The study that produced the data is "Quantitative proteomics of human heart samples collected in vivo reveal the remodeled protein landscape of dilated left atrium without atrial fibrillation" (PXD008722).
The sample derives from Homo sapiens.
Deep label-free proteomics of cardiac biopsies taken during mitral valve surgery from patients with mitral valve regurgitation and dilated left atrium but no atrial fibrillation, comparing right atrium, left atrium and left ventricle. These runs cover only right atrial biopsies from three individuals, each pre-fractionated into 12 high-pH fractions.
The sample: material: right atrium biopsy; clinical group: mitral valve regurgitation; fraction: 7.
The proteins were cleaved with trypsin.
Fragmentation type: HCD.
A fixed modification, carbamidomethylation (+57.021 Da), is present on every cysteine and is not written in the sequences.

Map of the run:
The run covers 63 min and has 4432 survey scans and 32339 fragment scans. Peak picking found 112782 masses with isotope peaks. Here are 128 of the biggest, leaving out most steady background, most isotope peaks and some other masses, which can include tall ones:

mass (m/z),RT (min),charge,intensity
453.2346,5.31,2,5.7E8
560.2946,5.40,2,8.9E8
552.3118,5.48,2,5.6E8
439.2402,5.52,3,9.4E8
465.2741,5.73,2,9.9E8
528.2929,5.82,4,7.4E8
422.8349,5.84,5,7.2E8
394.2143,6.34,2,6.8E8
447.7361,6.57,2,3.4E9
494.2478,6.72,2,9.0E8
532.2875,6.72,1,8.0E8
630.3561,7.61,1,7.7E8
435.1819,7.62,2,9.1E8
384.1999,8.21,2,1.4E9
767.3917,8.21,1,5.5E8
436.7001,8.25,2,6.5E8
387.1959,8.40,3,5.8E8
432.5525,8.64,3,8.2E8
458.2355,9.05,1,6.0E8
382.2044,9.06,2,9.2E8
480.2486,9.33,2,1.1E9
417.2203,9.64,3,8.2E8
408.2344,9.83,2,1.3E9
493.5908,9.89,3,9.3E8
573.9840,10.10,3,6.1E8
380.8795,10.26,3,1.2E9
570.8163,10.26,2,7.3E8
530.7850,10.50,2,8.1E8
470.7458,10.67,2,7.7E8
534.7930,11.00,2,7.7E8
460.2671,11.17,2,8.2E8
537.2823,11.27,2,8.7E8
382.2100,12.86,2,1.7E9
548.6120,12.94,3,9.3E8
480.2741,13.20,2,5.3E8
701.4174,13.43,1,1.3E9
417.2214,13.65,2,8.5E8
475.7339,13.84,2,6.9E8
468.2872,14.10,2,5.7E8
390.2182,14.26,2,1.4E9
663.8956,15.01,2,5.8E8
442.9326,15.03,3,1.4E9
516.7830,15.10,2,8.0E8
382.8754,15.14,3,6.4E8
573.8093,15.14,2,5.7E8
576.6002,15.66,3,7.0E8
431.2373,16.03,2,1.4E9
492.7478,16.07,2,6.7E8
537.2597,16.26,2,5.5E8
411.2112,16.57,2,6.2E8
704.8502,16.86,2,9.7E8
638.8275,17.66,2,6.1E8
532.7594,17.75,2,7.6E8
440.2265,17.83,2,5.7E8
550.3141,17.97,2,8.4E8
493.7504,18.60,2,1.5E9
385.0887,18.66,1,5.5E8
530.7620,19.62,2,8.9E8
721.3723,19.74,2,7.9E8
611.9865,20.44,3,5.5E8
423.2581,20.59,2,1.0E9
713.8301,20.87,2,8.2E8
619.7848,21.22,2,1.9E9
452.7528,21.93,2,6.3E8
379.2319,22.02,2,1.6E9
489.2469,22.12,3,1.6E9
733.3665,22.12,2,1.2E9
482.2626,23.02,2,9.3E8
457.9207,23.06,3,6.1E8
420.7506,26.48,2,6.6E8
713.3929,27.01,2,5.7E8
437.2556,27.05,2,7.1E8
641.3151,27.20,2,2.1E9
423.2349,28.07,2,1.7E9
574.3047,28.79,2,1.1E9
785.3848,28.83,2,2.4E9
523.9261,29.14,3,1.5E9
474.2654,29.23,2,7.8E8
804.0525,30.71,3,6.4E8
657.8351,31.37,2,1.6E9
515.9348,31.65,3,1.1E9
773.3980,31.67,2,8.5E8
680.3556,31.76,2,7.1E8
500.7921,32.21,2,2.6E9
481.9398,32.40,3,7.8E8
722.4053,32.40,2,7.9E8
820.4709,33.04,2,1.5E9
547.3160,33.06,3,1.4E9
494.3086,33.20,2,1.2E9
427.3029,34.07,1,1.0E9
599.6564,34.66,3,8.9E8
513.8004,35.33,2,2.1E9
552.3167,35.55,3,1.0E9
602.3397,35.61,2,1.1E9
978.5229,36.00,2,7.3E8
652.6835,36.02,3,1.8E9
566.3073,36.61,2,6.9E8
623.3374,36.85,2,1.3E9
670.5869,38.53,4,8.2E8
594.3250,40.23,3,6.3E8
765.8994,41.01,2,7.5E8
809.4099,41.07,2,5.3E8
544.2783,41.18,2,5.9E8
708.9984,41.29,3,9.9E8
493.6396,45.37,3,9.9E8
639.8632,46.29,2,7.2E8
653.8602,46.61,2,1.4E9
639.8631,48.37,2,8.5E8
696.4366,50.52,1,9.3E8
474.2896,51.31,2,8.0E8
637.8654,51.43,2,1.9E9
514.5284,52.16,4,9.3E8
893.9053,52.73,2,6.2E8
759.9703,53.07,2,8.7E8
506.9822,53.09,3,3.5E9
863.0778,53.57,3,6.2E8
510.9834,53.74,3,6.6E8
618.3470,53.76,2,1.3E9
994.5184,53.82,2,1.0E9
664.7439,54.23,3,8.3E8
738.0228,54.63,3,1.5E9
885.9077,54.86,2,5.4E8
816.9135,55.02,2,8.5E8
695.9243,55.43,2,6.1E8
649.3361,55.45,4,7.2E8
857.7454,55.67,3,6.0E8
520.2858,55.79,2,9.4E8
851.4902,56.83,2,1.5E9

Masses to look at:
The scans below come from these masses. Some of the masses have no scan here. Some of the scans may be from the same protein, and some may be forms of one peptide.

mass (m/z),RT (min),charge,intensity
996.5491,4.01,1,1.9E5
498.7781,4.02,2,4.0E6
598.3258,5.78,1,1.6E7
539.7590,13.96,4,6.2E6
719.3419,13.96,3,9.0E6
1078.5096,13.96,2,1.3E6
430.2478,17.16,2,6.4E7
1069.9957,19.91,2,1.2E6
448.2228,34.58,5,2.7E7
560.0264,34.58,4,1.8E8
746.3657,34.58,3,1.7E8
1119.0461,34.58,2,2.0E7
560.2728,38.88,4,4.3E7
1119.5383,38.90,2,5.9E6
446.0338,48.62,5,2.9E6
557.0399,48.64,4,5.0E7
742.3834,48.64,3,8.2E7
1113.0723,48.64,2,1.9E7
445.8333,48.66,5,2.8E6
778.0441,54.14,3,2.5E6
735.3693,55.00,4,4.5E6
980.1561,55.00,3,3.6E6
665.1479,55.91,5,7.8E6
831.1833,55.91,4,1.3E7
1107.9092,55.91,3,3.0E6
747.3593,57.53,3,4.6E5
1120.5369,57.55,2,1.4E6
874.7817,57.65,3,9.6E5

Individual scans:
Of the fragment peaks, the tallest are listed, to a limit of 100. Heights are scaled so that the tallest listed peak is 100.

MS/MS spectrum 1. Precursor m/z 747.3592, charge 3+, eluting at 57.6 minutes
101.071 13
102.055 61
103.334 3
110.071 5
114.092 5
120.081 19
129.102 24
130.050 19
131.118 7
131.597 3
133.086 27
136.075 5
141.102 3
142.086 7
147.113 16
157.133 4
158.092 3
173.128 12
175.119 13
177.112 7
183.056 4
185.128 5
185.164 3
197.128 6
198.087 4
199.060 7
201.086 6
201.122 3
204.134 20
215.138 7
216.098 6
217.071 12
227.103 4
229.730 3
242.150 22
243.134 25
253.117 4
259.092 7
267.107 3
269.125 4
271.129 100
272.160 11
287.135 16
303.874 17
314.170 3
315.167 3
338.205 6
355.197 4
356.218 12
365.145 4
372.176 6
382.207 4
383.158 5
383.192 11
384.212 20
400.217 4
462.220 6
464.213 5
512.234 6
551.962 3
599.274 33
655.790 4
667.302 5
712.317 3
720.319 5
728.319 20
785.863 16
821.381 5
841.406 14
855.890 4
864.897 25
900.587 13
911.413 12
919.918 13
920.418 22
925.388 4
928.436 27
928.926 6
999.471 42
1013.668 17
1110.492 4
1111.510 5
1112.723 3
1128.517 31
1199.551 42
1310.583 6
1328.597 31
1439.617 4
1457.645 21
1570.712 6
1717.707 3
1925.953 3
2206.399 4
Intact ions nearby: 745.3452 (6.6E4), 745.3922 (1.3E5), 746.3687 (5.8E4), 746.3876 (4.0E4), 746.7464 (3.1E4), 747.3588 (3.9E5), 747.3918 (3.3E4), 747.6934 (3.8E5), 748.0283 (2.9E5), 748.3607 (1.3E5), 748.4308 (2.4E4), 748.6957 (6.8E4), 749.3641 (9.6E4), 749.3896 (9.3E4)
Potential peptides:
1. (fo)-LELQSALEEAEASLEHEEGK: 85%
2. another sequence or form: 15%
From: Myosin-6 (MYH6, P13533)
Ions assigned: {"imm. Q": 101.07, "imm. E": 102.06, "imm. H": 110.07, "a1": 114.09, "y1-H2O": 129.10, "b1": 142.09, "y1": 147.11, "int. AL-CO": 157.13, "int. SL-CO": 173.13, "int. AL": 185.13, "int. QS-H2O": 198.09, "int. EA": 201.09, "int. SL": 201.12, "y2": 204.13, "int. QS": 216.10, "int. LQ": 242.15, "a2": 243.13, "b2-H2O": 253.12, "int. EE": 259.09, "int. EH": 267.11, "int. QSA-H2O": 269.13, "b2": 271.13, "int. SAL": 272.16, "int. QSA": 287.14, "int. ALE": 314.17, "y3-H2O": 315.17, "a3": 356.22, "int. LEE": 372.18, "b3": 384.21, "int. LQSA": 400.22, "y4": 462.22, "y5": 599.27, "y12-H2O(2+)": 655.79, "y13-H2O(2+)": 720.32, "y6": 728.32, "y14(2+)": 785.86, "y15(2+)": 821.38, "y7": 841.41, "y16-H2O(2+)": 855.89, "y16(2+)": 864.90, "y8-NH3": 911.41, "y17-H2O(2+)": 919.92, "y17-NH3(2+)": 920.42, "y8": 928.44, "y17(2+)": 928.93, "y9": 999.47, "y10": 1128.52, "y11": 1199.55, "y12-H2O": 1310.58, "y12": 1328.60, "y13-H2O": 1439.62, "y13": 1457.65, "y14": 1570.71}

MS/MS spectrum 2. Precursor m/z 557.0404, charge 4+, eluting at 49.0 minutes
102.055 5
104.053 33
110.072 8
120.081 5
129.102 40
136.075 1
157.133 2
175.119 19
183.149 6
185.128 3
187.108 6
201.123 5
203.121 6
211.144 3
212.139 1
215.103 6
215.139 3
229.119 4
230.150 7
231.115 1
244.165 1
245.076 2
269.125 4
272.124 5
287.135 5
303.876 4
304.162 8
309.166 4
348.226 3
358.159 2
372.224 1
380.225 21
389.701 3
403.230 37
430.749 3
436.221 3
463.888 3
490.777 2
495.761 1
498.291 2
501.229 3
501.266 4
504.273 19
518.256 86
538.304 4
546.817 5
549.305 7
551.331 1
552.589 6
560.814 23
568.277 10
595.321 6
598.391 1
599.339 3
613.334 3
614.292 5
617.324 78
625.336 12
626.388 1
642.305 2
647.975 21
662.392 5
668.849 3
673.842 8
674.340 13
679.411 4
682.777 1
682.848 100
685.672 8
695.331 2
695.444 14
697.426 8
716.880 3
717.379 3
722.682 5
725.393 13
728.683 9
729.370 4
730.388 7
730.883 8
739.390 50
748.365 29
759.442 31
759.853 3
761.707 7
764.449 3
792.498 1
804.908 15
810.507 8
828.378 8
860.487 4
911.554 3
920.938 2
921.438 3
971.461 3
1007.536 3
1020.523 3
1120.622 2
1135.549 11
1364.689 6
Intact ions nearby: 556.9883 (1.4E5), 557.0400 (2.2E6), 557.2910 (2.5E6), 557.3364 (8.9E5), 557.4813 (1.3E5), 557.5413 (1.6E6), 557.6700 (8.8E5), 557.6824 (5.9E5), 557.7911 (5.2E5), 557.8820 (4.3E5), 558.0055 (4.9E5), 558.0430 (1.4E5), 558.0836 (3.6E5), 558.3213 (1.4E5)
Potential peptides:
1. TKHRLQNEIEDLMVDVER: 99%
From: Myosin-6 (MYH6, P13533) (or a close relative)
Ions assigned: {"imm. E": 102.06, "imm. M": 104.05, "imm. H": 110.07, "y1": 175.12, "int. VD-CO": 187.11, "int. DL-CO": 201.12, "int. MV-CO": 203.12, "b2-H2O": 212.14, "int. VD": 215.10, "int. DL": 229.12, "b2": 230.15, "int. MV": 231.12, "int. ED": 245.08, "y2-NH3": 287.14, "y2": 304.16, "y5(2+)": 309.17, "int. IED": 358.16, "y3": 403.23, "b7-H2O(2+)": 430.75, "b8-NH3(2+)": 495.76, "y4-NH3": 501.23, "b8(2+)": 504.27, "y4": 518.26, "b9(2+)": 560.81, "y5": 617.32, "b10(2+)": 625.34, "b11-H2O(2+)": 673.84, "b11-H2O(2+) iso1": 674.34, "b11(2+)": 682.85, "b12-H2O(2+)": 730.39, "b12-NH3(2+)": 730.88, "b12(2+)": 739.39, "y6": 748.37, "b6": 764.45, "b13(2+)": 804.91, "b7-H2O": 860.49, "b8": 1007.54, "b9": 1120.62, "b11": 1364.69}
Probably co-isolated: LAKPLSSLTPLIM(ox)AAK (3+, m/z 557.34): b2 185.13, y4 436.22, y5 549.31, y6 662.39, b7 697.43, y7 759.44, b8 810.51, b9 911.55

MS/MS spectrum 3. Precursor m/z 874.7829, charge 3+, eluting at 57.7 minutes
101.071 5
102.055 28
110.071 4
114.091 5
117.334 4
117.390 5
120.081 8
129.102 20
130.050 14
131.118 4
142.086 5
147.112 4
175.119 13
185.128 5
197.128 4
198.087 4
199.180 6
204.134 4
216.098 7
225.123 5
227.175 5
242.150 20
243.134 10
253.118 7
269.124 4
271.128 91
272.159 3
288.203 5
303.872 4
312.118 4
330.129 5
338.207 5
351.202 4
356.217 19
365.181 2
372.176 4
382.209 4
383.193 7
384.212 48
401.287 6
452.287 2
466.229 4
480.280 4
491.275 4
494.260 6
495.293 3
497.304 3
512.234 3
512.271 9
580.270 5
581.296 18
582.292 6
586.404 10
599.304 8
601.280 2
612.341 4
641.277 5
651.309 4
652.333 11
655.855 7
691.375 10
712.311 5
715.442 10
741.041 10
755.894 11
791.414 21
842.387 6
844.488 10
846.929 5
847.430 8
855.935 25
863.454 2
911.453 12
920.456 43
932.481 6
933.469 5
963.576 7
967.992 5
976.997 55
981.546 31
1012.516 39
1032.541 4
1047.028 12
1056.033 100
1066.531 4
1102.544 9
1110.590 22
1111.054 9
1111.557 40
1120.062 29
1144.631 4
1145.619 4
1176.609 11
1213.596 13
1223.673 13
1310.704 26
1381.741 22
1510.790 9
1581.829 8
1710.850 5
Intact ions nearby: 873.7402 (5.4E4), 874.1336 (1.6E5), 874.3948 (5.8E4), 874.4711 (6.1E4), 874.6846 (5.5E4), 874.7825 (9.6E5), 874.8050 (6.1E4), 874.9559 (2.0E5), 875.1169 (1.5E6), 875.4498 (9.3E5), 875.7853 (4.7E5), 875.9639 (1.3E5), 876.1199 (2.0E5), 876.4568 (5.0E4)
Against scan 1, the neutral mass is about 382.27 Da heavier. Recurring here: scan 1's b1, b2 and b3. Moved by the same mass: that scan's y2 to 586.40 (y5 here), y4 to 844.49 (y7 here), y5 to 981.55 (y8 here), y6 to 1110.59 (y9 here), y7 to 1223.67 (y10 here).
Potential peptides:
1. (fo)-LELQSALEEAEASLEHEEGKILR: 85%
2. another sequence or form: 15%
From: Myosin-6 (MYH6, P13533)
Ions assigned: {"imm. Q": 101.07, "imm. E": 102.06, "imm. H": 110.07, "a1": 114.09, "b1": 142.09, "y1": 175.12, "int. AL": 185.13, "int. QS-H2O": 198.09, "int. IL-CO": 199.18, "int. QS": 216.10, "int. IL": 227.18, "int. LQ": 242.15, "a2": 243.13, "b2-H2O": 253.12, "b2": 271.13, "int. SAL": 272.16, "y2": 288.20, "int. EEA-H2O": 312.12, "int. EEA": 330.13, "a3": 356.22, "int. LEE": 372.18, "b3": 384.21, "y3": 401.29, "y8(2+)": 491.28, "b4-H2O": 494.26, "b4": 512.27, "b5-H2O": 581.30, "y5": 586.40, "b5": 599.30, "y10(2+)": 612.34, "b6-H2O": 652.33, "y11(2+)": 655.86, "y12(2+)": 691.38, "y6": 715.44, "y13(2+)": 755.89, "y14(2+)": 791.41, "y7": 844.49, "y15-H2O(2+)": 846.93, "y15-NH3(2+)": 847.43, "y15(2+)": 855.94, "y16-H2O(2+)": 911.45, "y16(2+)": 920.46, "y17-H2O(2+)": 967.99, "y17(2+)": 977.00, "y8": 981.55, "y18(2+)": 1012.52, "y19-H2O(2+)": 1047.03, "y19(2+)": 1056.03, "y9": 1110.59, "y20-H2O(2+)": 1111.05, "y20-NH3(2+)": 1111.56, "y20(2+)": 1120.06, "y21(2+)": 1176.61, "y10": 1223.67, "y11": 1310.70, "y12": 1381.74, "y13": 1510.79, "y14": 1581.83, "y15": 1710.85}

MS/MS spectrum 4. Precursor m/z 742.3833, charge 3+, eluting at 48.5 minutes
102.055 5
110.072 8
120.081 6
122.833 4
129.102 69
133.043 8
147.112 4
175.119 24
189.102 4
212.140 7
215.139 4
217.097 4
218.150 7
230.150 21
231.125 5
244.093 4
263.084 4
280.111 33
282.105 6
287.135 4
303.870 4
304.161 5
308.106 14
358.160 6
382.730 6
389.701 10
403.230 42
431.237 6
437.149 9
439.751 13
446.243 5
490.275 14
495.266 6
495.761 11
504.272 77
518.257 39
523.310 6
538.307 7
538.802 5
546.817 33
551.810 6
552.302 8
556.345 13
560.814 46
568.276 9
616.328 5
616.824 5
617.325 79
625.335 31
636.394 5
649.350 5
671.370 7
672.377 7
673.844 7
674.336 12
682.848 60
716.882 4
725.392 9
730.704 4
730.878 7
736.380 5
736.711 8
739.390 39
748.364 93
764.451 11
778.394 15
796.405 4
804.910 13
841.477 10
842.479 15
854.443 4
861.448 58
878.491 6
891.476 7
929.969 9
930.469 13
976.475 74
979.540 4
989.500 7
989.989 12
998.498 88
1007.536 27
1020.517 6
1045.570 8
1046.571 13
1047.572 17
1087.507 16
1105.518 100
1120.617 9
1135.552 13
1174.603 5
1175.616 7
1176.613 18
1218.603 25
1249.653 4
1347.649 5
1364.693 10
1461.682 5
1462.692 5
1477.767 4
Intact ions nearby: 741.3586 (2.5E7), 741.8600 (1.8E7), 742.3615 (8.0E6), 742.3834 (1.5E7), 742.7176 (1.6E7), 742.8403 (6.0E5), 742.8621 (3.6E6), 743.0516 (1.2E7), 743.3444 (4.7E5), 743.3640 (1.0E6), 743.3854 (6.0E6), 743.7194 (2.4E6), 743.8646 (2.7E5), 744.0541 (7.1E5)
The same neutral mass as scan 2, at another charge and at about the same time. Shared peaks include that scan's b12(2+), b13(2+), y1, y2, y3, y4, y5 and y6.
Potential peptides:
1. TKHRLQNEIEDLMVDVER: 99%
From: Myosin-6 (MYH6, P13533) (or a close relative)
Ions assigned: {"imm. E": 102.06, "imm. H": 110.07, "y1": 175.12, "b2-H2O": 212.14, "b2": 230.15, "int. NE": 244.09, "y2-NH3": 287.14, "y2": 304.16, "int. IED": 358.16, "b6(2+)": 382.73, "y3": 403.23, "b7-NH3(2+)": 431.24, "b7(2+)": 439.75, "b8-H2O(2+)": 495.27, "b8-NH3(2+)": 495.76, "b8(2+)": 504.27, "y4": 518.26, "b4": 523.31, "b9-H2O(2+)": 551.81, "b9-NH3(2+)": 552.30, "b9(2+)": 560.81, "b10-H2O(2+)": 616.33, "b10-NH3(2+)": 616.82, "y5": 617.33, "b10(2+)": 625.34, "b5": 636.39, "b11-H2O(2+)": 673.84, "b11(2+)": 682.85, "b12-NH3(2+)": 730.88, "p-H2O(3+)": 736.38, "p-NH3(3+)": 736.71, "b12(2+)": 739.39, "y6": 748.36, "b6": 764.45, "b13-NH3(2+)": 796.41, "b13(2+)": 804.91, "b14(2+)": 854.44, "y7": 861.45, "b7": 878.49, "y15(2+)": 929.97, "y15(2+) iso1": 930.47, "y8": 976.48, "a8": 979.54, "y16-H2O(2+)": 989.50, "y16-NH3(2+)": 989.99, "y16(2+)": 998.50, "b8": 1007.54, "y9-H2O": 1087.51, "y9": 1105.52, "b9": 1120.62, "y10": 1218.60, "b10": 1249.65, "y11": 1347.65, "b11": 1364.69, "y12": 1461.68, "y12 iso1": 1462.69, "b12": 1477.77}
Probably co-isolated: CFEGFGIDGPAIAK (2+, m/z 741.36): y1 147.11, y2 218.15, b2 308.11, b3 437.15, y6 556.35, y7 671.37, y9 841.48, y11 1045.57, y12 1174.60

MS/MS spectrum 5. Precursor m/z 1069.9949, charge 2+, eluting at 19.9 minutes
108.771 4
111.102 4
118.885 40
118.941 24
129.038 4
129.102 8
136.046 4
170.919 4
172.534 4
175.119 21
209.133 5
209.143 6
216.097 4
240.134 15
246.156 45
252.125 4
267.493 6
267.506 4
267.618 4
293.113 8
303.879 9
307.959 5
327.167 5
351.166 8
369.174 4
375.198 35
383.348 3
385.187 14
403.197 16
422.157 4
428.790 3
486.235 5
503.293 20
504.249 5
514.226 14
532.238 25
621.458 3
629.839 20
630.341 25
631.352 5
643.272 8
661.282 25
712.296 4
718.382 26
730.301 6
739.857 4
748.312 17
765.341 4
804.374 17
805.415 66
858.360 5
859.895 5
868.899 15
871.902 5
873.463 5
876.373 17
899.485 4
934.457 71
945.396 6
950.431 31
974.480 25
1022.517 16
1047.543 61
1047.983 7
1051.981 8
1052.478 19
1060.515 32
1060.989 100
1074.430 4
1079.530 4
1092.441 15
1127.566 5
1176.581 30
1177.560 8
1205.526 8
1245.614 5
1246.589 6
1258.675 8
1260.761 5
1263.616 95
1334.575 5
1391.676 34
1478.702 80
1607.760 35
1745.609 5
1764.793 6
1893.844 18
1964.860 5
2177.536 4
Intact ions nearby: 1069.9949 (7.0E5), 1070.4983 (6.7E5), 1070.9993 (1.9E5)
Potential peptides:
1. (pyro)-QKYEESQSELESSQKEAR: 99%
From: Myosin-6 (MYH6, P13533) (or a close relative)
Ions assigned: {"y1": 175.12, "int. SQ": 216.10, "b2": 240.13, "y2": 246.16, "int. YE": 293.11, "y3": 375.20, "b3-H2O": 385.19, "b3": 403.20, "int. YEE": 422.16, "y4": 503.29, "b4-H2O": 514.23, "b4": 532.24, "y5": 631.35, "b5-H2O": 643.27, "b5": 661.28, "y6": 718.38, "b6-H2O": 730.30, "y13(2+)": 739.86, "b6": 748.31, "y14(2+)": 804.37, "y7": 805.42, "b7-H2O": 858.36, "y15-H2O(2+)": 859.90, "y15(2+)": 868.90, "b7": 876.37, "y8": 934.46, "b8-H2O": 945.40, "y16(2+)": 950.43, "y9": 1047.54, "p-H2O(2+)": 1060.99, "b9-H2O": 1074.43, "b9": 1092.44, "y10": 1176.58, "b10": 1205.53, "y11-H2O": 1245.61, "y11-NH3": 1246.59, "y11": 1263.62, "b11": 1334.58, "y12": 1391.68, "y13": 1478.70, "y14": 1607.76, "b15": 1764.79, "b16": 1893.84, "b17": 1964.86}

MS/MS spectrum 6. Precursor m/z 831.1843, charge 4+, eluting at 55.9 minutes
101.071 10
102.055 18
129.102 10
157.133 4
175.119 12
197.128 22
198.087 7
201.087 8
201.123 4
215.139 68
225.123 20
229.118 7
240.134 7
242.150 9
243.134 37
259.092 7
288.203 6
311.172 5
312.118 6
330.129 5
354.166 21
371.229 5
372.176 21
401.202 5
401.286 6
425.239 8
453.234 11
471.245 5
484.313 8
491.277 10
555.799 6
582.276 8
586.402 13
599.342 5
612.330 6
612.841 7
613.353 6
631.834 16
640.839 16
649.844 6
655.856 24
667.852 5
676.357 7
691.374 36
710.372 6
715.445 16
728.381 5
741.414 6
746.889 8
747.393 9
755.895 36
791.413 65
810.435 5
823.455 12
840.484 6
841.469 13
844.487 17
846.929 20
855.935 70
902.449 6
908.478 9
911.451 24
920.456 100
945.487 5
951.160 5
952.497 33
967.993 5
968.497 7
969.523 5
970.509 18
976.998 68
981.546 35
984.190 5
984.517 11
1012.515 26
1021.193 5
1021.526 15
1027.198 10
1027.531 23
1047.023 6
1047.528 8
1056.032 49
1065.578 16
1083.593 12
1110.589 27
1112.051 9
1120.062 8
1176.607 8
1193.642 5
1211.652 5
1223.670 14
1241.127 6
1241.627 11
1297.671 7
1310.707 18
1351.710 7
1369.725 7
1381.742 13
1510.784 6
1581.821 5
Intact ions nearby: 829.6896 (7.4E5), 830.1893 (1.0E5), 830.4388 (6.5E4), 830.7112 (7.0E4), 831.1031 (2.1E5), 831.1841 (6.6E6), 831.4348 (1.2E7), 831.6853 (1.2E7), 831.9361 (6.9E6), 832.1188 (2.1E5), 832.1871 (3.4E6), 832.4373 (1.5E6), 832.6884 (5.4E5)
Against scan 3, this peptide measures about 699.38 Da heavier. Recurring here: that scan's y14(2+), y15(2+), y16(2+), y17(2+), y18(2+), y19(2+), y20(2+) and y21(2+). Moved by the same mass: scan 3's b1 to 841.47 (b7 here), b2 to 970.51 (b8 here), b3 to 1083.59 (b9 here), b4 to 1211.65 (b10 here).
Potential peptides:
1. Q(deam)LEVEKLELQSALEEAEASLEHEEGKILR: 99%
From: Myosin-6 (MYH6, P13533)
Ions assigned: {"imm. Q": 101.07, "a1": 102.06, "y1": 175.12, "int. EA": 201.09, "int. SL": 201.12, "a2": 215.14, "b2-H2O": 225.12, "int. EV": 229.12, "int. LQ": 242.15, "b2": 243.13, "int. EE": 259.09, "y2": 288.20, "int. EEA-H2O": 312.12, "int. EEA": 330.13, "b3-H2O": 354.17, "int. EKL": 371.23, "b3": 372.18, "int. SALE": 401.20, "y3": 401.29, "b4-H2O": 453.23, "b4": 471.25, "int. KLEL": 484.31, "y8(2+)": 491.28, "y9(2+)": 555.80, "b5-H2O": 582.28, "y5": 586.40, "b11-H2O(2+)": 640.84, "b11(2+)": 649.84, "y11(2+)": 655.86, "b12-H2O(2+)": 676.36, "y12(2+)": 691.37, "b6-H2O": 710.37, "y6": 715.45, "b6": 728.38, "y13-H2O(2+)": 746.89, "y13-H2O(2+) iso1": 747.39, "y13(2+)": 755.90, "y14(2+)": 791.41, "b7-H2O": 823.46, "b7": 841.47, "y7": 844.49, "y15-H2O(2+)": 846.93, "y15(2+)": 855.94, "y16-H2O(2+)": 911.45, "y16(2+)": 920.46, "y25(3+)": 951.16, "b8-H2O": 952.50, "y17-H2O(2+)": 967.99, "y17-H2O(2+) iso1": 968.50, "b8": 970.51, "y17(2+)": 977.00, "y8": 981.55, "y26(3+)": 984.19, "y26(3+) iso1": 984.52, "y18(2+)": 1012.52, "y27(3+)": 1027.20, "y27(3+) iso1": 1027.53, "y19-H2O(2+)": 1047.02, "y19-NH3(2+)": 1047.53, "y19(2+)": 1056.03, "b9-H2O": 1065.58, "b9": 1083.59, "y9": 1110.59, "y20(2+)": 1120.06, "y21(2+)": 1176.61, "b10-H2O": 1193.64, "b10": 1211.65, "y10": 1223.67, "y22(2+)": 1241.13, "y22(2+) iso1": 1241.63, "y23(2+)": 1297.67, "y11": 1310.71, "b12-H2O": 1351.71, "b12": 1369.73, "y12": 1381.74, "y13": 1510.78, "y14": 1581.82}

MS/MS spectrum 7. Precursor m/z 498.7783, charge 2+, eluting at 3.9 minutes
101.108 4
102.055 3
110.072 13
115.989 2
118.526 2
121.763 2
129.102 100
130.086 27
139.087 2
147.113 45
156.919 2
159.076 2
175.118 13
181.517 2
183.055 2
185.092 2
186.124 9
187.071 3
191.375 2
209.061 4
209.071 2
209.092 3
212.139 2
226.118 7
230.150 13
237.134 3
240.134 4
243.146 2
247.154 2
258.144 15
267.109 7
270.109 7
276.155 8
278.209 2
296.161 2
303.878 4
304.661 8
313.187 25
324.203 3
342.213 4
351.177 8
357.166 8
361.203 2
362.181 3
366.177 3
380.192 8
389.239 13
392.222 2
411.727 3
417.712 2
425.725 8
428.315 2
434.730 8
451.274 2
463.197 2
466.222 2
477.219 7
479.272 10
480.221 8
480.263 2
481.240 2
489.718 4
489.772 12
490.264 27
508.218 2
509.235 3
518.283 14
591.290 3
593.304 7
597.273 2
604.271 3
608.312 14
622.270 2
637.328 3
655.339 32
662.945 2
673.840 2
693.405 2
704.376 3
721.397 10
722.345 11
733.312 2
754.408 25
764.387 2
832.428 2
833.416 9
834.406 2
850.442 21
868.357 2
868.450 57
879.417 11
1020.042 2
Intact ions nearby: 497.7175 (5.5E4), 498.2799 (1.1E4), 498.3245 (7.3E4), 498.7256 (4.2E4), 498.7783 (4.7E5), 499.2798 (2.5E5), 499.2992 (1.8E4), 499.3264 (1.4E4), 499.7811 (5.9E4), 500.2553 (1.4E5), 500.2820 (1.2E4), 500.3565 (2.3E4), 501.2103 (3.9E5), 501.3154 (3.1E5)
Potential peptides:
1. KNVHELEK: 99%
From: Myosin-6 (MYH6, P13533) (or a close relative)
Ions assigned: {"a1": 101.11, "imm. E": 102.06, "imm. H": 110.07, "y1-H2O": 129.10, "y1-NH3": 130.09, "y1": 147.11, "b2-NH3": 226.12, "int. VH": 237.13, "b2": 243.15, "y2-H2O": 258.14, "int. HE": 267.11, "y2": 276.16, "b5(2+)": 304.66, "b3-H2O": 324.20, "b3": 342.21, "int. NVH": 351.18, "b6(2+)": 361.20, "int. HEL-H2O": 362.18, "int. VHE": 366.18, "int. HEL": 380.19, "y3": 389.24, "b7(2+)": 425.73, "y7(2+)": 434.73, "a4": 451.27, "b4": 479.27, "int. NVHE": 480.22, "p-H2O(2+)": 489.77, "p-NH3(2+)": 490.26, "int. HELE": 509.24, "y4": 518.28, "b5-NH3": 591.29, "b5": 608.31, "y5-H2O": 637.33, "y5": 655.34, "a6": 693.41, "b6-NH3": 704.38, "b6": 721.40, "y6": 754.41, "b7-H2O": 832.43, "b7-NH3": 833.42, "b7": 850.44, "y7": 868.45}

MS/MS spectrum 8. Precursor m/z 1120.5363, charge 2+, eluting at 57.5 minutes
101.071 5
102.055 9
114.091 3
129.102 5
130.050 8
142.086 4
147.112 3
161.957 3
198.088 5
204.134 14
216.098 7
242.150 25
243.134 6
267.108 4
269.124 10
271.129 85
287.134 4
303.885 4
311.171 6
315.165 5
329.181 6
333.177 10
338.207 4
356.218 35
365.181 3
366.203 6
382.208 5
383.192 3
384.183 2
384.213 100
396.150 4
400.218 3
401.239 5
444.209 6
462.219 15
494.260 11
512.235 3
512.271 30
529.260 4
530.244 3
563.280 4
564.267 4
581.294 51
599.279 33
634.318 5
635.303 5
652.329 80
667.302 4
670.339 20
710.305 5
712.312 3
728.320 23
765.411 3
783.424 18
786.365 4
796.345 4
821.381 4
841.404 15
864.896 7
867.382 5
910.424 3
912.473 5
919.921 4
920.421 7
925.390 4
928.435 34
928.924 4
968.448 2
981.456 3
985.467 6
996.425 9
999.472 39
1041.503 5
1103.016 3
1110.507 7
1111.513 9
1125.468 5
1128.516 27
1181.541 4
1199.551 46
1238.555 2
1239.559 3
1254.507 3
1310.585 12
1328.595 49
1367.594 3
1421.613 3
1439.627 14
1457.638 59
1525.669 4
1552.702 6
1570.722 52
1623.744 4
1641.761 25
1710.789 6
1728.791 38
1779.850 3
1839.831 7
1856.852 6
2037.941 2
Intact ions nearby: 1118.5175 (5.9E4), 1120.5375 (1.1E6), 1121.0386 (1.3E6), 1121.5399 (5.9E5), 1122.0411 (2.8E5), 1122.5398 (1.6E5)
Same neutral mass as scan 1, at another charge and at about the same time. Recurring here: that scan's y10, y11, y12, y13, y14, y15(2+), y16(2+) and y17(2+).
Potential peptides:
1. (fo)-LELQSALEEAEASLEHEEGK: 85%
2. another sequence or form: 15%
From: Myosin-6 (MYH6, P13533)
Ions assigned: {"imm. Q": 101.07, "imm. E": 102.06, "a1": 114.09, "y1-H2O": 129.10, "b1": 142.09, "y1": 147.11, "int. QS-H2O": 198.09, "y2": 204.13, "int. QS": 216.10, "int. LQ": 242.15, "a2": 243.13, "int. EH": 267.11, "int. QSA-H2O": 269.12, "b2": 271.13, "int. QSA": 287.13, "int. LQS-H2O": 311.17, "y3-H2O": 315.17, "int. LQS": 329.18, "y3": 333.18, "a3": 356.22, "b3-H2O": 366.20, "b3": 384.21, "int. EHE": 396.15, "int. LQSA": 400.22, "y4-H2O": 444.21, "y4": 462.22, "b4-H2O": 494.26, "b4": 512.27, "b5-H2O": 581.29, "y5": 599.28, "b6-H2O": 652.33, "b6": 670.34, "y6-H2O": 710.31, "y6": 728.32, "b7-H2O": 765.41, "b7": 783.42, "y15(2+)": 821.38, "y7": 841.40, "y16(2+)": 864.90, "y8-H2O": 910.42, "b8": 912.47, "y17-H2O(2+)": 919.92, "y17-NH3(2+)": 920.42, "y8": 928.44, "y17(2+)": 928.92, "y9-H2O": 981.46, "y18(2+)": 985.47, "y9": 999.47, "b9": 1041.50, "y10-H2O": 1110.51, "y10-H2O iso1": 1111.51, "y10": 1128.52, "y11-H2O": 1181.54, "y11": 1199.55, "y12-H2O": 1310.59, "y12": 1328.60, "y13-H2O": 1439.63, "y13": 1457.64, "y14-H2O": 1552.70, "y14": 1570.72, "y16-H2O": 1710.79, "y16": 1728.79, "y17-NH3": 1839.83, "y17": 1856.85}

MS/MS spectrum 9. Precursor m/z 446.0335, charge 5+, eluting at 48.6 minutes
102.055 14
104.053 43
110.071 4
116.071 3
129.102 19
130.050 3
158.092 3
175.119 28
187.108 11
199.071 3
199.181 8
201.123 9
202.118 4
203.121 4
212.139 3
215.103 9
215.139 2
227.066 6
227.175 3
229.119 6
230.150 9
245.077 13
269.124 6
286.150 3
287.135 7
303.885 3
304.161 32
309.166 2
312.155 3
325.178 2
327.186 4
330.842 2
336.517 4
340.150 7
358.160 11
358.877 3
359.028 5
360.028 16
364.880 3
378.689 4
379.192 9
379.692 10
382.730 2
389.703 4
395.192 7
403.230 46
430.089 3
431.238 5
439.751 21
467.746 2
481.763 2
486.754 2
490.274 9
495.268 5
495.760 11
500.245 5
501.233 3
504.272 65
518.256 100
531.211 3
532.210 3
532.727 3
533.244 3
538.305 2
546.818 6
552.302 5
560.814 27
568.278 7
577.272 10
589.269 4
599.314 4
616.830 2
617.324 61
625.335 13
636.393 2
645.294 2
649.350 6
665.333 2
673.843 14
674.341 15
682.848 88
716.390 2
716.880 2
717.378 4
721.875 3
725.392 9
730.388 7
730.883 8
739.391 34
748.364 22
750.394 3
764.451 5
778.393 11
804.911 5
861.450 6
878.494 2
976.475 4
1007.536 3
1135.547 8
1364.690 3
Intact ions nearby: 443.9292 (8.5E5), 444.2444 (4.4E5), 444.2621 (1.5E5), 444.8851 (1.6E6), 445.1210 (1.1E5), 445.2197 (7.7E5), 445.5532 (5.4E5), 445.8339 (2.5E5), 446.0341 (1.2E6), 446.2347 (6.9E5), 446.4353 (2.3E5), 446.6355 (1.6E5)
Potential peptides:
1. TKHRLQNEIEDLMVDVER as its M+1 isotope: 99%
From: Myosin-6 (MYH6, P13533) (or a close relative)
Ions assigned: {"imm. E": 102.06, "imm. M": 104.05, "imm. H": 110.07, "y1-NH3": 158.09, "y1": 175.12, "int. VD-CO": 187.11, "int. DL-CO": 201.12, "y3(2+)": 202.12, "b2-H2O": 212.14, "int. VD": 215.10, "int. ED-H2O": 227.07, "int. DL": 229.12, "b2": 230.15, "int. ED": 245.08, "y2-H2O": 286.15, "y2-NH3": 287.14, "y2": 304.16, "y5(2+)": 309.17, "b8(3+)": 336.52, "int. IED-H2O": 340.15, "int. IED": 358.16, "b6(2+)": 382.73, "y3": 403.23, "b7-NH3(2+)": 431.24, "b7(2+)": 439.75, "b8-H2O(2+)": 495.27, "b8-NH3(2+)": 495.76, "y4-H2O": 500.25, "y4-NH3": 501.23, "b8(2+)": 504.27, "y4": 518.26, "b9-NH3(2+)": 552.30, "b9(2+)": 560.81, "y5-H2O": 599.31, "y5": 617.32, "b10(2+)": 625.34, "b5": 636.39, "b11-H2O(2+)": 673.84, "b11-NH3(2+)": 674.34, "b11(2+)": 682.85, "b12-H2O(2+)": 730.39, "b12-NH3(2+)": 730.88, "b12(2+)": 739.39, "y6": 748.36, "b6": 764.45, "b13(2+)": 804.91, "y7": 861.45, "b7": 878.49, "y8": 976.48, "b8": 1007.54, "b11": 1364.69}

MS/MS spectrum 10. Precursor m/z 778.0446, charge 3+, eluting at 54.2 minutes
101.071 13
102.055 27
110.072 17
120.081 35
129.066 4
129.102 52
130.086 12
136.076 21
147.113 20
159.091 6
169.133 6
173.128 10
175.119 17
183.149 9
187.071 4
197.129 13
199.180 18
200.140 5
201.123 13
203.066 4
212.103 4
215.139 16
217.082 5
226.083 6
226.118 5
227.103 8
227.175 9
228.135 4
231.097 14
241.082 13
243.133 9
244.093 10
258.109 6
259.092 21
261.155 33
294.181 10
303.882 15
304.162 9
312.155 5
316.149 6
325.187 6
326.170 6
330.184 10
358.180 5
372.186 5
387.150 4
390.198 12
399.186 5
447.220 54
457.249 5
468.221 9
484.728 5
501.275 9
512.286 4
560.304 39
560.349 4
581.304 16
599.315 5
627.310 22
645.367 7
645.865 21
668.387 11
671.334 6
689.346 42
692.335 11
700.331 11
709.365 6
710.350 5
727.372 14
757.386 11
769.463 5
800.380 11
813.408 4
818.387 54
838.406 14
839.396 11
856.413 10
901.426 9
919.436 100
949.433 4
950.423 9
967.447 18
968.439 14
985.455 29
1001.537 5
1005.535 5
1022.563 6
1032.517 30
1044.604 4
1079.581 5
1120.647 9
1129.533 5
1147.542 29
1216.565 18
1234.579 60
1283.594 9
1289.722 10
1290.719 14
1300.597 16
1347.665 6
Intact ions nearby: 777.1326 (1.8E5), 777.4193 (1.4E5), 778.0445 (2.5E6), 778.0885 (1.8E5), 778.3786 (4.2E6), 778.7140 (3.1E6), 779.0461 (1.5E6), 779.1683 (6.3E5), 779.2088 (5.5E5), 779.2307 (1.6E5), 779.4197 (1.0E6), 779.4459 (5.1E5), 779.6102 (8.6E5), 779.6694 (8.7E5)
Potential peptides:
1. ENKNLQEEISDLTEQ(deam)LGEGGK: 99%
From: Myosin-6 (MYH6, P13533)
Ions assigned: {"imm. Q": 101.07, "a1": 102.06, "y1-H2O": 129.10, "y1-NH3": 130.09, "y1": 147.11, "int. IS-CO": 173.13, "int. GE": 187.07, "int. LT-H2O": 197.13, "int. NL-CO": 200.14, "int. IS": 201.12, "int. SD": 203.07, "int. LT": 215.14, "b2-H2O": 226.08, "int. NL": 228.14, "int. TE": 231.10, "int. EE-H2O": 241.08, "int. EI": 243.13, "b2": 244.09, "int. QE": 258.11, "int. EE": 259.09, "y3": 261.16, "int. ISD": 316.15, "b3": 372.19, "int. QEE": 387.15, "y4": 390.20, "y5": 447.22, "b4-H2O": 468.22, "y6": 560.30, "b5-H2O": 581.30, "b5": 599.32, "y7-H2O": 671.33, "y7": 689.35, "b6-H2O": 709.37, "b6-NH3": 710.35, "b6": 727.37, "y8-H2O": 800.38, "y8": 818.39, "b7-H2O": 838.41, "b7-NH3": 839.40, "b7": 856.41, "y9-H2O": 901.43, "y9": 919.44, "b8-H2O": 967.45, "b8-NH3": 968.44, "b8": 985.46, "y10": 1032.52, "y11-H2O": 1129.53, "y11": 1147.54, "y12-H2O": 1216.57, "y12": 1234.58, "b11": 1300.60, "y13": 1347.67}

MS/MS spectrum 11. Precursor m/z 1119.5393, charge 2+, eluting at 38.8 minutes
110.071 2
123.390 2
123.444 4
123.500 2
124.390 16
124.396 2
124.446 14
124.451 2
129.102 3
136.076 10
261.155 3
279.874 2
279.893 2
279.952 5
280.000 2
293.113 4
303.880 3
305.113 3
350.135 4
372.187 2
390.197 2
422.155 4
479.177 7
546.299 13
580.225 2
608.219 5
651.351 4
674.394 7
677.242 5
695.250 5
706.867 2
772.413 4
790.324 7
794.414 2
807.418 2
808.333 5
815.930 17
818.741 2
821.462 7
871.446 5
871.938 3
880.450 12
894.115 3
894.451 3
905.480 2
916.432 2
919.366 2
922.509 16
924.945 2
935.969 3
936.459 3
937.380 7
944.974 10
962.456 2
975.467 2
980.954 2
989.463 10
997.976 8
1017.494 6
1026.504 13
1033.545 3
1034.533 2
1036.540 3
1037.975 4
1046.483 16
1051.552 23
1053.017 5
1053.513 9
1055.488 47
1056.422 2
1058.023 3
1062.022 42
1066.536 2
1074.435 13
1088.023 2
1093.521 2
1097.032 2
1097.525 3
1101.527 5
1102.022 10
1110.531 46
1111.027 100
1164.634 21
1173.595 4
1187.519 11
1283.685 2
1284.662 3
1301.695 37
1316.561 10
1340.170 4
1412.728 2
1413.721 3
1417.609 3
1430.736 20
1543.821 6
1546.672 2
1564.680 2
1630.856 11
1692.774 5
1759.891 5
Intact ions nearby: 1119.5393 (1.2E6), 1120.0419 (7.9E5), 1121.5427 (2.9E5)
Potential peptides:
1. N(deam)AYEESLEHLETFKRENK: 99%
From: Myosin-6 (MYH6, P13533) (or a close relative)
Ions assigned: {"imm. H": 110.07, "y1-H2O": 129.10, "imm. Y": 136.08, "y2": 261.16, "int. YE": 293.11, "b3": 350.14, "y3-H2O": 372.19, "y3": 390.20, "int. YEE": 422.16, "b4": 479.18, "y4": 546.30, "a5": 580.23, "b5": 608.22, "y10(2+)": 651.35, "y5": 674.39, "b6-H2O": 677.24, "b6": 695.25, "y11-H2O(2+)": 706.87, "y12(2+)": 772.41, "b7-H2O": 790.32, "y13-NH3(2+)": 807.42, "b7": 808.33, "y13(2+)": 815.93, "y6": 821.46, "y14-H2O(2+)": 871.45, "y14-NH3(2+)": 871.94, "y14(2+)": 880.45, "y7-NH3": 905.48, "b15-NH3(2+)": 916.43, "b8-H2O": 919.37, "y7": 922.51, "b15(2+)": 924.95, "y15-H2O(2+)": 935.97, "y15-NH3(2+)": 936.46, "b8": 937.38, "y15(2+)": 944.97, "b16-NH3(2+)": 980.95, "b16(2+)": 989.46, "y16-H2O(2+)": 1017.49, "y16(2+)": 1026.50, "y8-H2O": 1033.55, "y8-NH3": 1034.53, "b17-NH3(2+)": 1037.98, "b17(2+)": 1046.48, "y8": 1051.55, "y17-H2O(2+)": 1053.02, "y17-NH3(2+)": 1053.51, "b9-H2O": 1056.42, "y17(2+)": 1062.02, "b9": 1074.44, "p-H2O(2+)": 1110.53, "p-NH3(2+)": 1111.03, "y9": 1164.63, "b10": 1187.52, "y10-H2O": 1283.69, "y10-NH3": 1284.66, "y10": 1301.70, "b11": 1316.56, "y11-H2O": 1412.73, "y11-NH3": 1413.72, "b12": 1417.61, "y11": 1430.74, "y12": 1543.82, "b13-H2O": 1546.67, "b13": 1564.68, "y13": 1630.86, "b14": 1692.77, "y14": 1759.89}

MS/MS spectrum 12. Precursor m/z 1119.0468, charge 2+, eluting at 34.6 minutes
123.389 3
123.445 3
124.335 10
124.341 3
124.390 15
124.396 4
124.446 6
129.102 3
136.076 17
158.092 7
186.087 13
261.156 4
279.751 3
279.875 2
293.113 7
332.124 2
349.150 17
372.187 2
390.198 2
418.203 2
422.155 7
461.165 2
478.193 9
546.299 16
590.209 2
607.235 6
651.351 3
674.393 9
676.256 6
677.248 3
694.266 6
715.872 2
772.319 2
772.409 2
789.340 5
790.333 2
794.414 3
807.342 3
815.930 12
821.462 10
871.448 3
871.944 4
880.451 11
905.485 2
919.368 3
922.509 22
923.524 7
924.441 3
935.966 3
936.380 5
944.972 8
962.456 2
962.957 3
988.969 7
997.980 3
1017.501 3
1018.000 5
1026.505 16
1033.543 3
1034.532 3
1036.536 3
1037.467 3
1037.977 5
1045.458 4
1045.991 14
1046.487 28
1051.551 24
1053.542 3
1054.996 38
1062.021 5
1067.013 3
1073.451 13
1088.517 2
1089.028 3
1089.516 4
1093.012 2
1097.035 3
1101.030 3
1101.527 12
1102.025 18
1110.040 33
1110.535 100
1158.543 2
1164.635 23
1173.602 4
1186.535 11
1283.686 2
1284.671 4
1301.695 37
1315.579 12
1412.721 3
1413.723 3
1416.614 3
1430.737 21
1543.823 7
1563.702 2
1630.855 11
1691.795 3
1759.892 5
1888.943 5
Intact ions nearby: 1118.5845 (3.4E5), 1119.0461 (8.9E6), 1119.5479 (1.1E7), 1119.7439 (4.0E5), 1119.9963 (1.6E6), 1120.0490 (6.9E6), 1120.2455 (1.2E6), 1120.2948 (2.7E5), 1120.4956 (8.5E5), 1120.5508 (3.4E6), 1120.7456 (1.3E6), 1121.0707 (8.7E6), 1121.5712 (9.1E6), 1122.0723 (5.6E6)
Relative to scan 11, the neutral mass is about 0.98 Da lighter. Shared peaks include scan 11's y12(2+), y13, y13(2+), y14, y14(2+), y15(2+), y16(2+) and y17(2+). Moved by the same mass: scan 11's b3 to 349.15, b4 to 478.19, b5 to 607.24, b6 to 694.27, b9 to 1073.45.
Potential peptides:
1. NAYEESLEHLETFKRENK: 99%
From: Myosin-6 (MYH6, P13533) (or a close relative)
Ions assigned: {"y1-H2O": 129.10, "imm. Y": 136.08, "a2": 158.09, "b2": 186.09, "y2": 261.16, "int. YE": 293.11, "b3-NH3": 332.12, "b3": 349.15, "y3-H2O": 372.19, "y3": 390.20, "int. YEE": 422.16, "b4-NH3": 461.17, "b4": 478.19, "y4": 546.30, "b5-NH3": 590.21, "b5": 607.24, "y10(2+)": 651.35, "y5": 674.39, "b6-H2O": 676.26, "b6": 694.27, "y11(2+)": 715.87, "y12(2+)": 772.41, "b7-H2O": 789.34, "y13(2+)": 815.93, "y6": 821.46, "y14-H2O(2+)": 871.45, "y14-NH3(2+)": 871.94, "y14(2+)": 880.45, "y7-NH3": 905.49, "b8-NH3": 919.37, "y7": 922.51, "b15(2+)": 924.44, "y15-H2O(2+)": 935.97, "y15(2+)": 944.97, "b16(2+)": 988.97, "y16-H2O(2+)": 1017.50, "y16-NH3(2+)": 1018.00, "y16(2+)": 1026.51, "y8-H2O": 1033.54, "y8-NH3": 1034.53, "a9": 1045.46, "b17(2+)": 1045.99, "b17(2+) iso1": 1046.49, "y8": 1051.55, "y17(2+)": 1062.02, "b9": 1073.45, "p-H2O(2+)": 1110.04, "p-NH3(2+)": 1110.54, "a10": 1158.54, "y9": 1164.64, "b10": 1186.54, "y10-H2O": 1283.69, "y10-NH3": 1284.67, "y10": 1301.70, "b11": 1315.58, "y11-H2O": 1412.72, "y11-NH3": 1413.72, "b12": 1416.61, "y11": 1430.74, "y12": 1543.82, "b13": 1563.70, "y13": 1630.86, "b14": 1691.80, "y14": 1759.89, "y15": 1888.94}

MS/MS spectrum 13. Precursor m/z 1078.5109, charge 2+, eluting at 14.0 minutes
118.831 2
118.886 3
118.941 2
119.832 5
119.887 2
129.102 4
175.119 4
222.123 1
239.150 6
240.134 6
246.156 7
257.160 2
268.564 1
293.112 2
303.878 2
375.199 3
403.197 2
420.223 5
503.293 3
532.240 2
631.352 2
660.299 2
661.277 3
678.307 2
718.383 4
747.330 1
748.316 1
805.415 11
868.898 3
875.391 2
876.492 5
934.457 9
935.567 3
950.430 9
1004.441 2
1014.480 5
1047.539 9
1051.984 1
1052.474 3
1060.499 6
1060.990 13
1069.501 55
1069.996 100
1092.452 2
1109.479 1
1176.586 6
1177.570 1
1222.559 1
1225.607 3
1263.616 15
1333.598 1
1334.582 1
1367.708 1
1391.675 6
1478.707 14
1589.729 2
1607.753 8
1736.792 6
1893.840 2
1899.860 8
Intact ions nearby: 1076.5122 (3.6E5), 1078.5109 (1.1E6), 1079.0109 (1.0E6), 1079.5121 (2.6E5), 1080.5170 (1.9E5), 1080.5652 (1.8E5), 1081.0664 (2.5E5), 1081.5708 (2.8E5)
Relative to scan 5, this peptide measures about 17.03 Da heavier. The peaks in common include that scan's y9, y10, y11, y12, y13, y14, y15(2+) and y16(2+). Shifted by that mass: scan 5's b2 to 257.16, b3 to 420.22, b5 to 678.31, b9 to 1109.48, b10 to 1222.56.
Potential peptides:
1. QKYEESQSELESSQKEAR: 99%
From: Myosin-6 (MYH6, P13533) (or a close relative)
Ions assigned: {"y1": 175.12, "b2-H2O": 239.15, "b2-NH3": 240.13, "y2": 246.16, "b2": 257.16, "int. YE": 293.11, "y3": 375.20, "b3-NH3": 403.20, "b3": 420.22, "y4": 503.29, "b4-NH3": 532.24, "y5": 631.35, "b5-H2O": 660.30, "b5-NH3": 661.28, "b5": 678.31, "y6": 718.38, "b6-H2O": 747.33, "b6-NH3": 748.32, "y7": 805.42, "y15(2+)": 868.90, "b7-H2O": 875.39, "y8": 934.46, "y16(2+)": 950.43, "y17(2+)": 1014.48, "y9": 1047.54, "p-H2O(2+)": 1069.50, "p-NH3(2+)": 1070.00, "b9-NH3": 1092.45, "b9": 1109.48, "y10": 1176.59, "b10": 1222.56, "y11": 1263.62, "b11-H2O": 1333.60, "b11-NH3": 1334.58, "y12": 1391.68, "y13": 1478.71, "y14-H2O": 1589.73, "y14": 1607.75, "y15": 1736.79, "b16-NH3": 1893.84, "y16": 1899.86}

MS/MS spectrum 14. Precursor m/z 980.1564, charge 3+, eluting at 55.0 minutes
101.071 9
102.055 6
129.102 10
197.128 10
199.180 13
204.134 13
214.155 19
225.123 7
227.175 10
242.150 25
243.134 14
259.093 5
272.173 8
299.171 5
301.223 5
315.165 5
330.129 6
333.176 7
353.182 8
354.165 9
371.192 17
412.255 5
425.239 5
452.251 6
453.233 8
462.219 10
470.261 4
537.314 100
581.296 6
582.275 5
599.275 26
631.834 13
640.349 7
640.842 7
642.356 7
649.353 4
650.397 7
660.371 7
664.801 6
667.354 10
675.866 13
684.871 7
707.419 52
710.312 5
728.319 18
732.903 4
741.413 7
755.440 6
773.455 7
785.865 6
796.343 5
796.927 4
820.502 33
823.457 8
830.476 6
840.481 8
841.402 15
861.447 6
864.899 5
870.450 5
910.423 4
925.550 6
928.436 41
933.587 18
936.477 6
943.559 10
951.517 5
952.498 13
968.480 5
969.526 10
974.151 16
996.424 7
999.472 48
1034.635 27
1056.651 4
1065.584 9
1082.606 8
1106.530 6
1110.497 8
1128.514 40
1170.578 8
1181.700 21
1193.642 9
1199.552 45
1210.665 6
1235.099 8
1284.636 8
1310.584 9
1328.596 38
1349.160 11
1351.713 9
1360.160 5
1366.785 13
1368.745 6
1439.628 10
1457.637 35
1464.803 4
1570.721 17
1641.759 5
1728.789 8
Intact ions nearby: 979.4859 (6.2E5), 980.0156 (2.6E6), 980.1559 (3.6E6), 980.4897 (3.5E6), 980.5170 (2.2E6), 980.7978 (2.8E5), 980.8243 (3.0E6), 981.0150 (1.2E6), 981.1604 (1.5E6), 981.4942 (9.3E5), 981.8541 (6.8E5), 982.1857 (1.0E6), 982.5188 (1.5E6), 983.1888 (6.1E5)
Relative to scan 8, this peptide measures about 698.39 Da heavier. Recurring here: scan 8's y9, y10, y11, y12, y13, y14, y16 and y16(2+). Moved by the same mass: scan 8's b1 to 840.48 (b7 here), b2 to 969.53 (b8 here), b3 to 1082.61 (b9 here), b4 to 1210.67 (b10 here), b6 to 1368.75 (b12 here).
Potential peptides:
1. QLEVEKLELQSALEEAEASLEHEEGK: 99%
From: Myosin-6 (MYH6, P13533)
Ions assigned: {"a1": 101.07, "imm. E": 102.06, "y1-H2O": 129.10, "y2": 204.13, "a2": 214.16, "b2-NH3": 225.12, "b2": 242.15, "int. LE": 243.13, "int. EE": 259.09, "y3-H2O": 315.17, "int. EEA": 330.13, "y3": 333.18, "b3-H2O": 353.18, "b3-NH3": 354.17, "b3": 371.19, "b4-H2O": 452.25, "b4-NH3": 453.23, "y4": 462.22, "b4": 470.26, "b5-H2O": 581.30, "b5-NH3": 582.28, "y5": 599.28, "b11-H2O(2+)": 640.35, "b11-NH3(2+)": 640.84, "b11(2+)": 649.35, "y12(2+)": 664.80, "b12-H2O(2+)": 675.87, "b12(2+)": 684.87, "y6-H2O": 710.31, "y6": 728.32, "b13-NH3(2+)": 732.90, "b13(2+)": 741.41, "y14(2+)": 785.87, "b14-H2O(2+)": 796.93, "b7-NH3": 823.46, "b7": 840.48, "y7": 841.40, "b15-H2O(2+)": 861.45, "y16(2+)": 864.90, "b15(2+)": 870.45, "y8-H2O": 910.42, "y8": 928.44, "b8-H2O": 951.52, "b8-NH3": 952.50, "b8": 969.53, "p-H2O(3+)": 974.15, "y9": 999.47, "b9-NH3": 1065.58, "b9": 1082.61, "y20(2+)": 1106.53, "y10-H2O": 1110.50, "y10": 1128.51, "b10-NH3": 1193.64, "y11": 1199.55, "b10": 1210.67, "y22(2+)": 1235.10, "y23(2+)": 1284.64, "y12-H2O": 1310.58, "y12": 1328.60, "y24(2+)": 1349.16, "b12-NH3": 1351.71, "b12": 1368.75, "y13-H2O": 1439.63, "y13": 1457.64, "b13-NH3": 1464.80, "y14": 1570.72, "y15": 1641.76, "y16": 1728.79}

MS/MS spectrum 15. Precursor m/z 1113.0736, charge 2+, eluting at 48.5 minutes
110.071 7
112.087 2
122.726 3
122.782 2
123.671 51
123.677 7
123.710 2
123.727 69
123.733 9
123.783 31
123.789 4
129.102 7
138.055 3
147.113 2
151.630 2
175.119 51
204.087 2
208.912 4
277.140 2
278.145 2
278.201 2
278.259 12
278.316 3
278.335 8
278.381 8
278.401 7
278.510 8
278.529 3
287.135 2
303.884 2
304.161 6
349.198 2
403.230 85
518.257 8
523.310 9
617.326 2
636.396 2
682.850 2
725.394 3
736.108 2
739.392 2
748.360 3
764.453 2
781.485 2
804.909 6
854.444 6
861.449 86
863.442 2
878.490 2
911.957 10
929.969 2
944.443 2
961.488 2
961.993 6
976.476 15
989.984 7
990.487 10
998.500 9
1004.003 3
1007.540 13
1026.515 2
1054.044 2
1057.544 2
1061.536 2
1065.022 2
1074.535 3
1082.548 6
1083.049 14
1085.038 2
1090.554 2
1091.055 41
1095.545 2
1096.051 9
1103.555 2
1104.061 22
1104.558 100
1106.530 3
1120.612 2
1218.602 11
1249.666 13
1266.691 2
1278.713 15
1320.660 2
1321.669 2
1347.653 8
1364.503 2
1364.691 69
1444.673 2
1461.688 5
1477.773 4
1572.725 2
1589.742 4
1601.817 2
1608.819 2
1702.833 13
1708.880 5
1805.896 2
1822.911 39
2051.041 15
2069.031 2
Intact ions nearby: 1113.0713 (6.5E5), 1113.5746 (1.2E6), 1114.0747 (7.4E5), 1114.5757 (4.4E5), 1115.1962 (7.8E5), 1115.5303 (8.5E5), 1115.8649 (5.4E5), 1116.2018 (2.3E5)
Same neutral mass as scan 2, at another charge and at about the same time. The peaks in common include that scan's b12(2+), b13(2+), y1, y2, y3, y4, y5 and y6.
Potential peptides:
1. TKHRLQNEIEDLMVDVER: 99%
From: Myosin-6 (MYH6, P13533) (or a close relative)
Ions assigned: {"imm. H": 110.07, "imm. R-NH3": 112.09, "y1": 175.12, "y2-NH3": 287.14, "y2": 304.16, "b3-H2O": 349.20, "y3": 403.23, "y4": 518.26, "b4": 523.31, "y5": 617.33, "b5": 636.40, "b11(2+)": 682.85, "b12(2+)": 739.39, "y6": 748.36, "b6": 764.45, "b13(2+)": 804.91, "b14(2+)": 854.44, "y7": 861.45, "b7": 878.49, "b15(2+)": 911.96, "y15(2+)": 929.97, "b16(2+)": 961.49, "y8": 976.48, "y16-NH3(2+)": 989.98, "y16-NH3(2+) iso1": 990.49, "y16(2+)": 998.50, "b8": 1007.54, "p-H2O(2+)": 1104.06, "p-NH3(2+)": 1104.56, "b9": 1120.61, "y10": 1218.60, "b10": 1249.67, "y11": 1347.65, "b11": 1364.69, "y12-NH3": 1444.67, "y12": 1461.69, "b12": 1477.77, "y13-NH3": 1572.73, "y13": 1589.74, "b13": 1608.82, "y14": 1702.83, "b15-NH3": 1805.90, "b15": 1822.91}

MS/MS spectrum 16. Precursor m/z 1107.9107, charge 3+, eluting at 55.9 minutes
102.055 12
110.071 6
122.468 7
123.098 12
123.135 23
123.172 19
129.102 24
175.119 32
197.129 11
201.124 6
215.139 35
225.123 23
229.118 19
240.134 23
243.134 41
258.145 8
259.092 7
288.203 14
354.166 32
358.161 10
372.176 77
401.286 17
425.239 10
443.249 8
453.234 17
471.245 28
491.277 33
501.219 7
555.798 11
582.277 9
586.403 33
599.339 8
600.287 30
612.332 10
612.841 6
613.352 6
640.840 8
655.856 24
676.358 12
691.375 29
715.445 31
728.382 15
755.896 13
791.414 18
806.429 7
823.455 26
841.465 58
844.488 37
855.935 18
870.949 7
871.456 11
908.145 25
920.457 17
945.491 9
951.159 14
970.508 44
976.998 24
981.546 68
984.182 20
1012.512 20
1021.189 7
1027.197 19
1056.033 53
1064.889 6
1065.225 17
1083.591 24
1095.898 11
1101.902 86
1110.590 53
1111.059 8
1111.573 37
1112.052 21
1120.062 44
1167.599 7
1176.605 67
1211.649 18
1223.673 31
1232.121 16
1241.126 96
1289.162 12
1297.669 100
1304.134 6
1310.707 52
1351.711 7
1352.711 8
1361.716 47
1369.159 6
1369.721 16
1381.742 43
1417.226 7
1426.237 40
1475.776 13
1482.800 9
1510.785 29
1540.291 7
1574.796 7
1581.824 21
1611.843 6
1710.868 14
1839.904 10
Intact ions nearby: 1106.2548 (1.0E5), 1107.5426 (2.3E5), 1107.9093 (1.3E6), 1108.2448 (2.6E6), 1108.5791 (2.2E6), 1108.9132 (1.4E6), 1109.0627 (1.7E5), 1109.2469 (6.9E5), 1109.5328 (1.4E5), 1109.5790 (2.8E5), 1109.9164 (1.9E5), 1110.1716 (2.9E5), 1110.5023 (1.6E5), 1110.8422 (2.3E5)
Same neutral mass as scan 6, at another charge and at about the same time. Recurring here: that scan's y18(2+), y19(2+), y20(2+), y21(2+), y22(2+), y23(2+), y26(3+) and y27(3+).
Potential peptides:
1. Q(deam)LEVEKLELQSALEEAEASLEHEEGKILR: 99%
From: Myosin-6 (MYH6, P13533)
Ions assigned: {"a1": 102.06, "imm. H": 110.07, "y1": 175.12, "int. SL": 201.12, "a2": 215.14, "b2-H2O": 225.12, "int. EV": 229.12, "int. EK-H2O": 240.13, "b2": 243.13, "int. EK": 258.15, "int. EE": 259.09, "y2": 288.20, "b3-H2O": 354.17, "int. EVE": 358.16, "b3": 372.18, "y3": 401.29, "a4": 443.25, "b4-H2O": 453.23, "b4": 471.25, "y8(2+)": 491.28, "y9(2+)": 555.80, "b5-H2O": 582.28, "y5": 586.40, "b5": 600.29, "b11-H2O(2+)": 640.84, "y11(2+)": 655.86, "b12-H2O(2+)": 676.36, "y12(2+)": 691.38, "y6": 715.45, "b6": 728.38, "y13(2+)": 755.90, "y14(2+)": 791.41, "b14(2+)": 806.43, "b7-H2O": 823.46, "b7": 841.47, "y7": 844.49, "y15(2+)": 855.94, "b15(2+)": 870.95, "b15(2+) iso1": 871.46, "y16(2+)": 920.46, "b8": 970.51, "y17(2+)": 977.00, "y8": 981.55, "y26(3+)": 984.18, "y18(2+)": 1012.51, "y27(3+)": 1027.20, "y19(2+)": 1056.03, "y28(3+)": 1064.89, "y28(3+) iso1": 1065.23, "b9": 1083.59, "p-H2O(3+)": 1101.90, "y9": 1110.59, "y20-H2O(2+)": 1111.06, "y20(2+)": 1120.06, "y21-H2O(2+)": 1167.60, "y21(2+)": 1176.61, "b10": 1211.65, "y10": 1223.67, "y22-H2O(2+)": 1232.12, "y22(2+)": 1241.13, "y23-NH3(2+)": 1289.16, "y23(2+)": 1297.67, "b23(2+)": 1304.13, "y11": 1310.71, "b12-H2O": 1351.71, "b12-H2O iso1": 1352.71, "y24(2+)": 1361.72, "b12": 1369.72, "y12": 1381.74, "y25-H2O(2+)": 1417.23, "y25(2+)": 1426.24, "y26(2+)": 1475.78, "b13": 1482.80, "y13": 1510.79, "y27(2+)": 1540.29, "y14": 1581.82, "b14": 1611.84, "y15": 1710.87, "y16": 1839.90}

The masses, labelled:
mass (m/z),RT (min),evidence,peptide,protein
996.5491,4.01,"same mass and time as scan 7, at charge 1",KNVHELEK,MYH6 (or a close relative)
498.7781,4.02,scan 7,KNVHELEK,MYH6 (or a close relative)
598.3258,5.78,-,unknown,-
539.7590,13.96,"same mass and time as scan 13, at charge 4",QKYEESQSELESSQKEAR,MYH6 (or a close relative)
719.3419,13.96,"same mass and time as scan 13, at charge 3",QKYEESQSELESSQKEAR,MYH6 (or a close relative)
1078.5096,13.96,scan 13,QKYEESQSELESSQKEAR,MYH6 (or a close relative)
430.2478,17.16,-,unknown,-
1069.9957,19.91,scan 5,(pyro)-QKYEESQSELESSQKEAR,MYH6 (or a close relative)
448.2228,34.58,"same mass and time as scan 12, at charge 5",NAYEESLEHLETFKRENK,MYH6 (or a close relative)
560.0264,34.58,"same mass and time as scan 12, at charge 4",NAYEESLEHLETFKRENK,MYH6 (or a close relative)
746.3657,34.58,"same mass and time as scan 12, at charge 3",NAYEESLEHLETFKRENK,MYH6 (or a close relative)
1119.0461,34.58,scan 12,NAYEESLEHLETFKRENK,MYH6 (or a close relative)
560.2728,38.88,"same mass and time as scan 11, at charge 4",N(deam)AYEESLEHLETFKRENK,MYH6 (or a close relative)
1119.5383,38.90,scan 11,N(deam)AYEESLEHLETFKRENK,MYH6 (or a close relative)
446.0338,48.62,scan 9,TKHRLQNEIEDLMVDVER as its M+1 isotope,MYH6 (or a close relative)
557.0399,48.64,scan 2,TKHRLQNEIEDLMVDVER,MYH6 (or a close relative)
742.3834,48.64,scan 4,TKHRLQNEIEDLMVDVER,MYH6 (or a close relative)
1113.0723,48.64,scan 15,TKHRLQNEIEDLMVDVER,MYH6 (or a close relative)
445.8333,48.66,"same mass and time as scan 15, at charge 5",TKHRLQNEIEDLMVDVER,MYH6 (or a close relative)
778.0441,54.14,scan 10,ENKNLQEEISDLTEQ(deam)LGEGGK,MYH6
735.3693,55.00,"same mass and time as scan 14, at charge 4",QLEVEKLELQSALEEAEASLEHEEGK,MYH6
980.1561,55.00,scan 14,QLEVEKLELQSALEEAEASLEHEEGK,MYH6
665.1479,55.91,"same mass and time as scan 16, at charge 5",Q(deam)LEVEKLELQSALEEAEASLEHEEGKILR,MYH6
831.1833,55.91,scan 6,Q(deam)LEVEKLELQSALEEAEASLEHEEGKILR,MYH6
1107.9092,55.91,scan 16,Q(deam)LEVEKLELQSALEEAEASLEHEEGKILR,MYH6
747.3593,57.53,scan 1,(fo)-LELQSALEEAEASLEHEEGK,MYH6
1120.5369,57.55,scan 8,(fo)-LELQSALEEAEASLEHEEGK,MYH6
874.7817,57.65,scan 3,(fo)-LELQSALEEAEASLEHEEGKILR,MYH6

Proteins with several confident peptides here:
- Scans 1, 2, 3, 4, 5, 6, 7, 8, 9, 10, 11, 12, 13, 14, 15 and 16: 9 peptides of Myosin-6 (MYH6, P13533). These scans cover residues 1419-1436, 1460-1477, 1488-1530 and 1534-1562 of its 1939 residues. 4 of the peptides could also come from a close relative.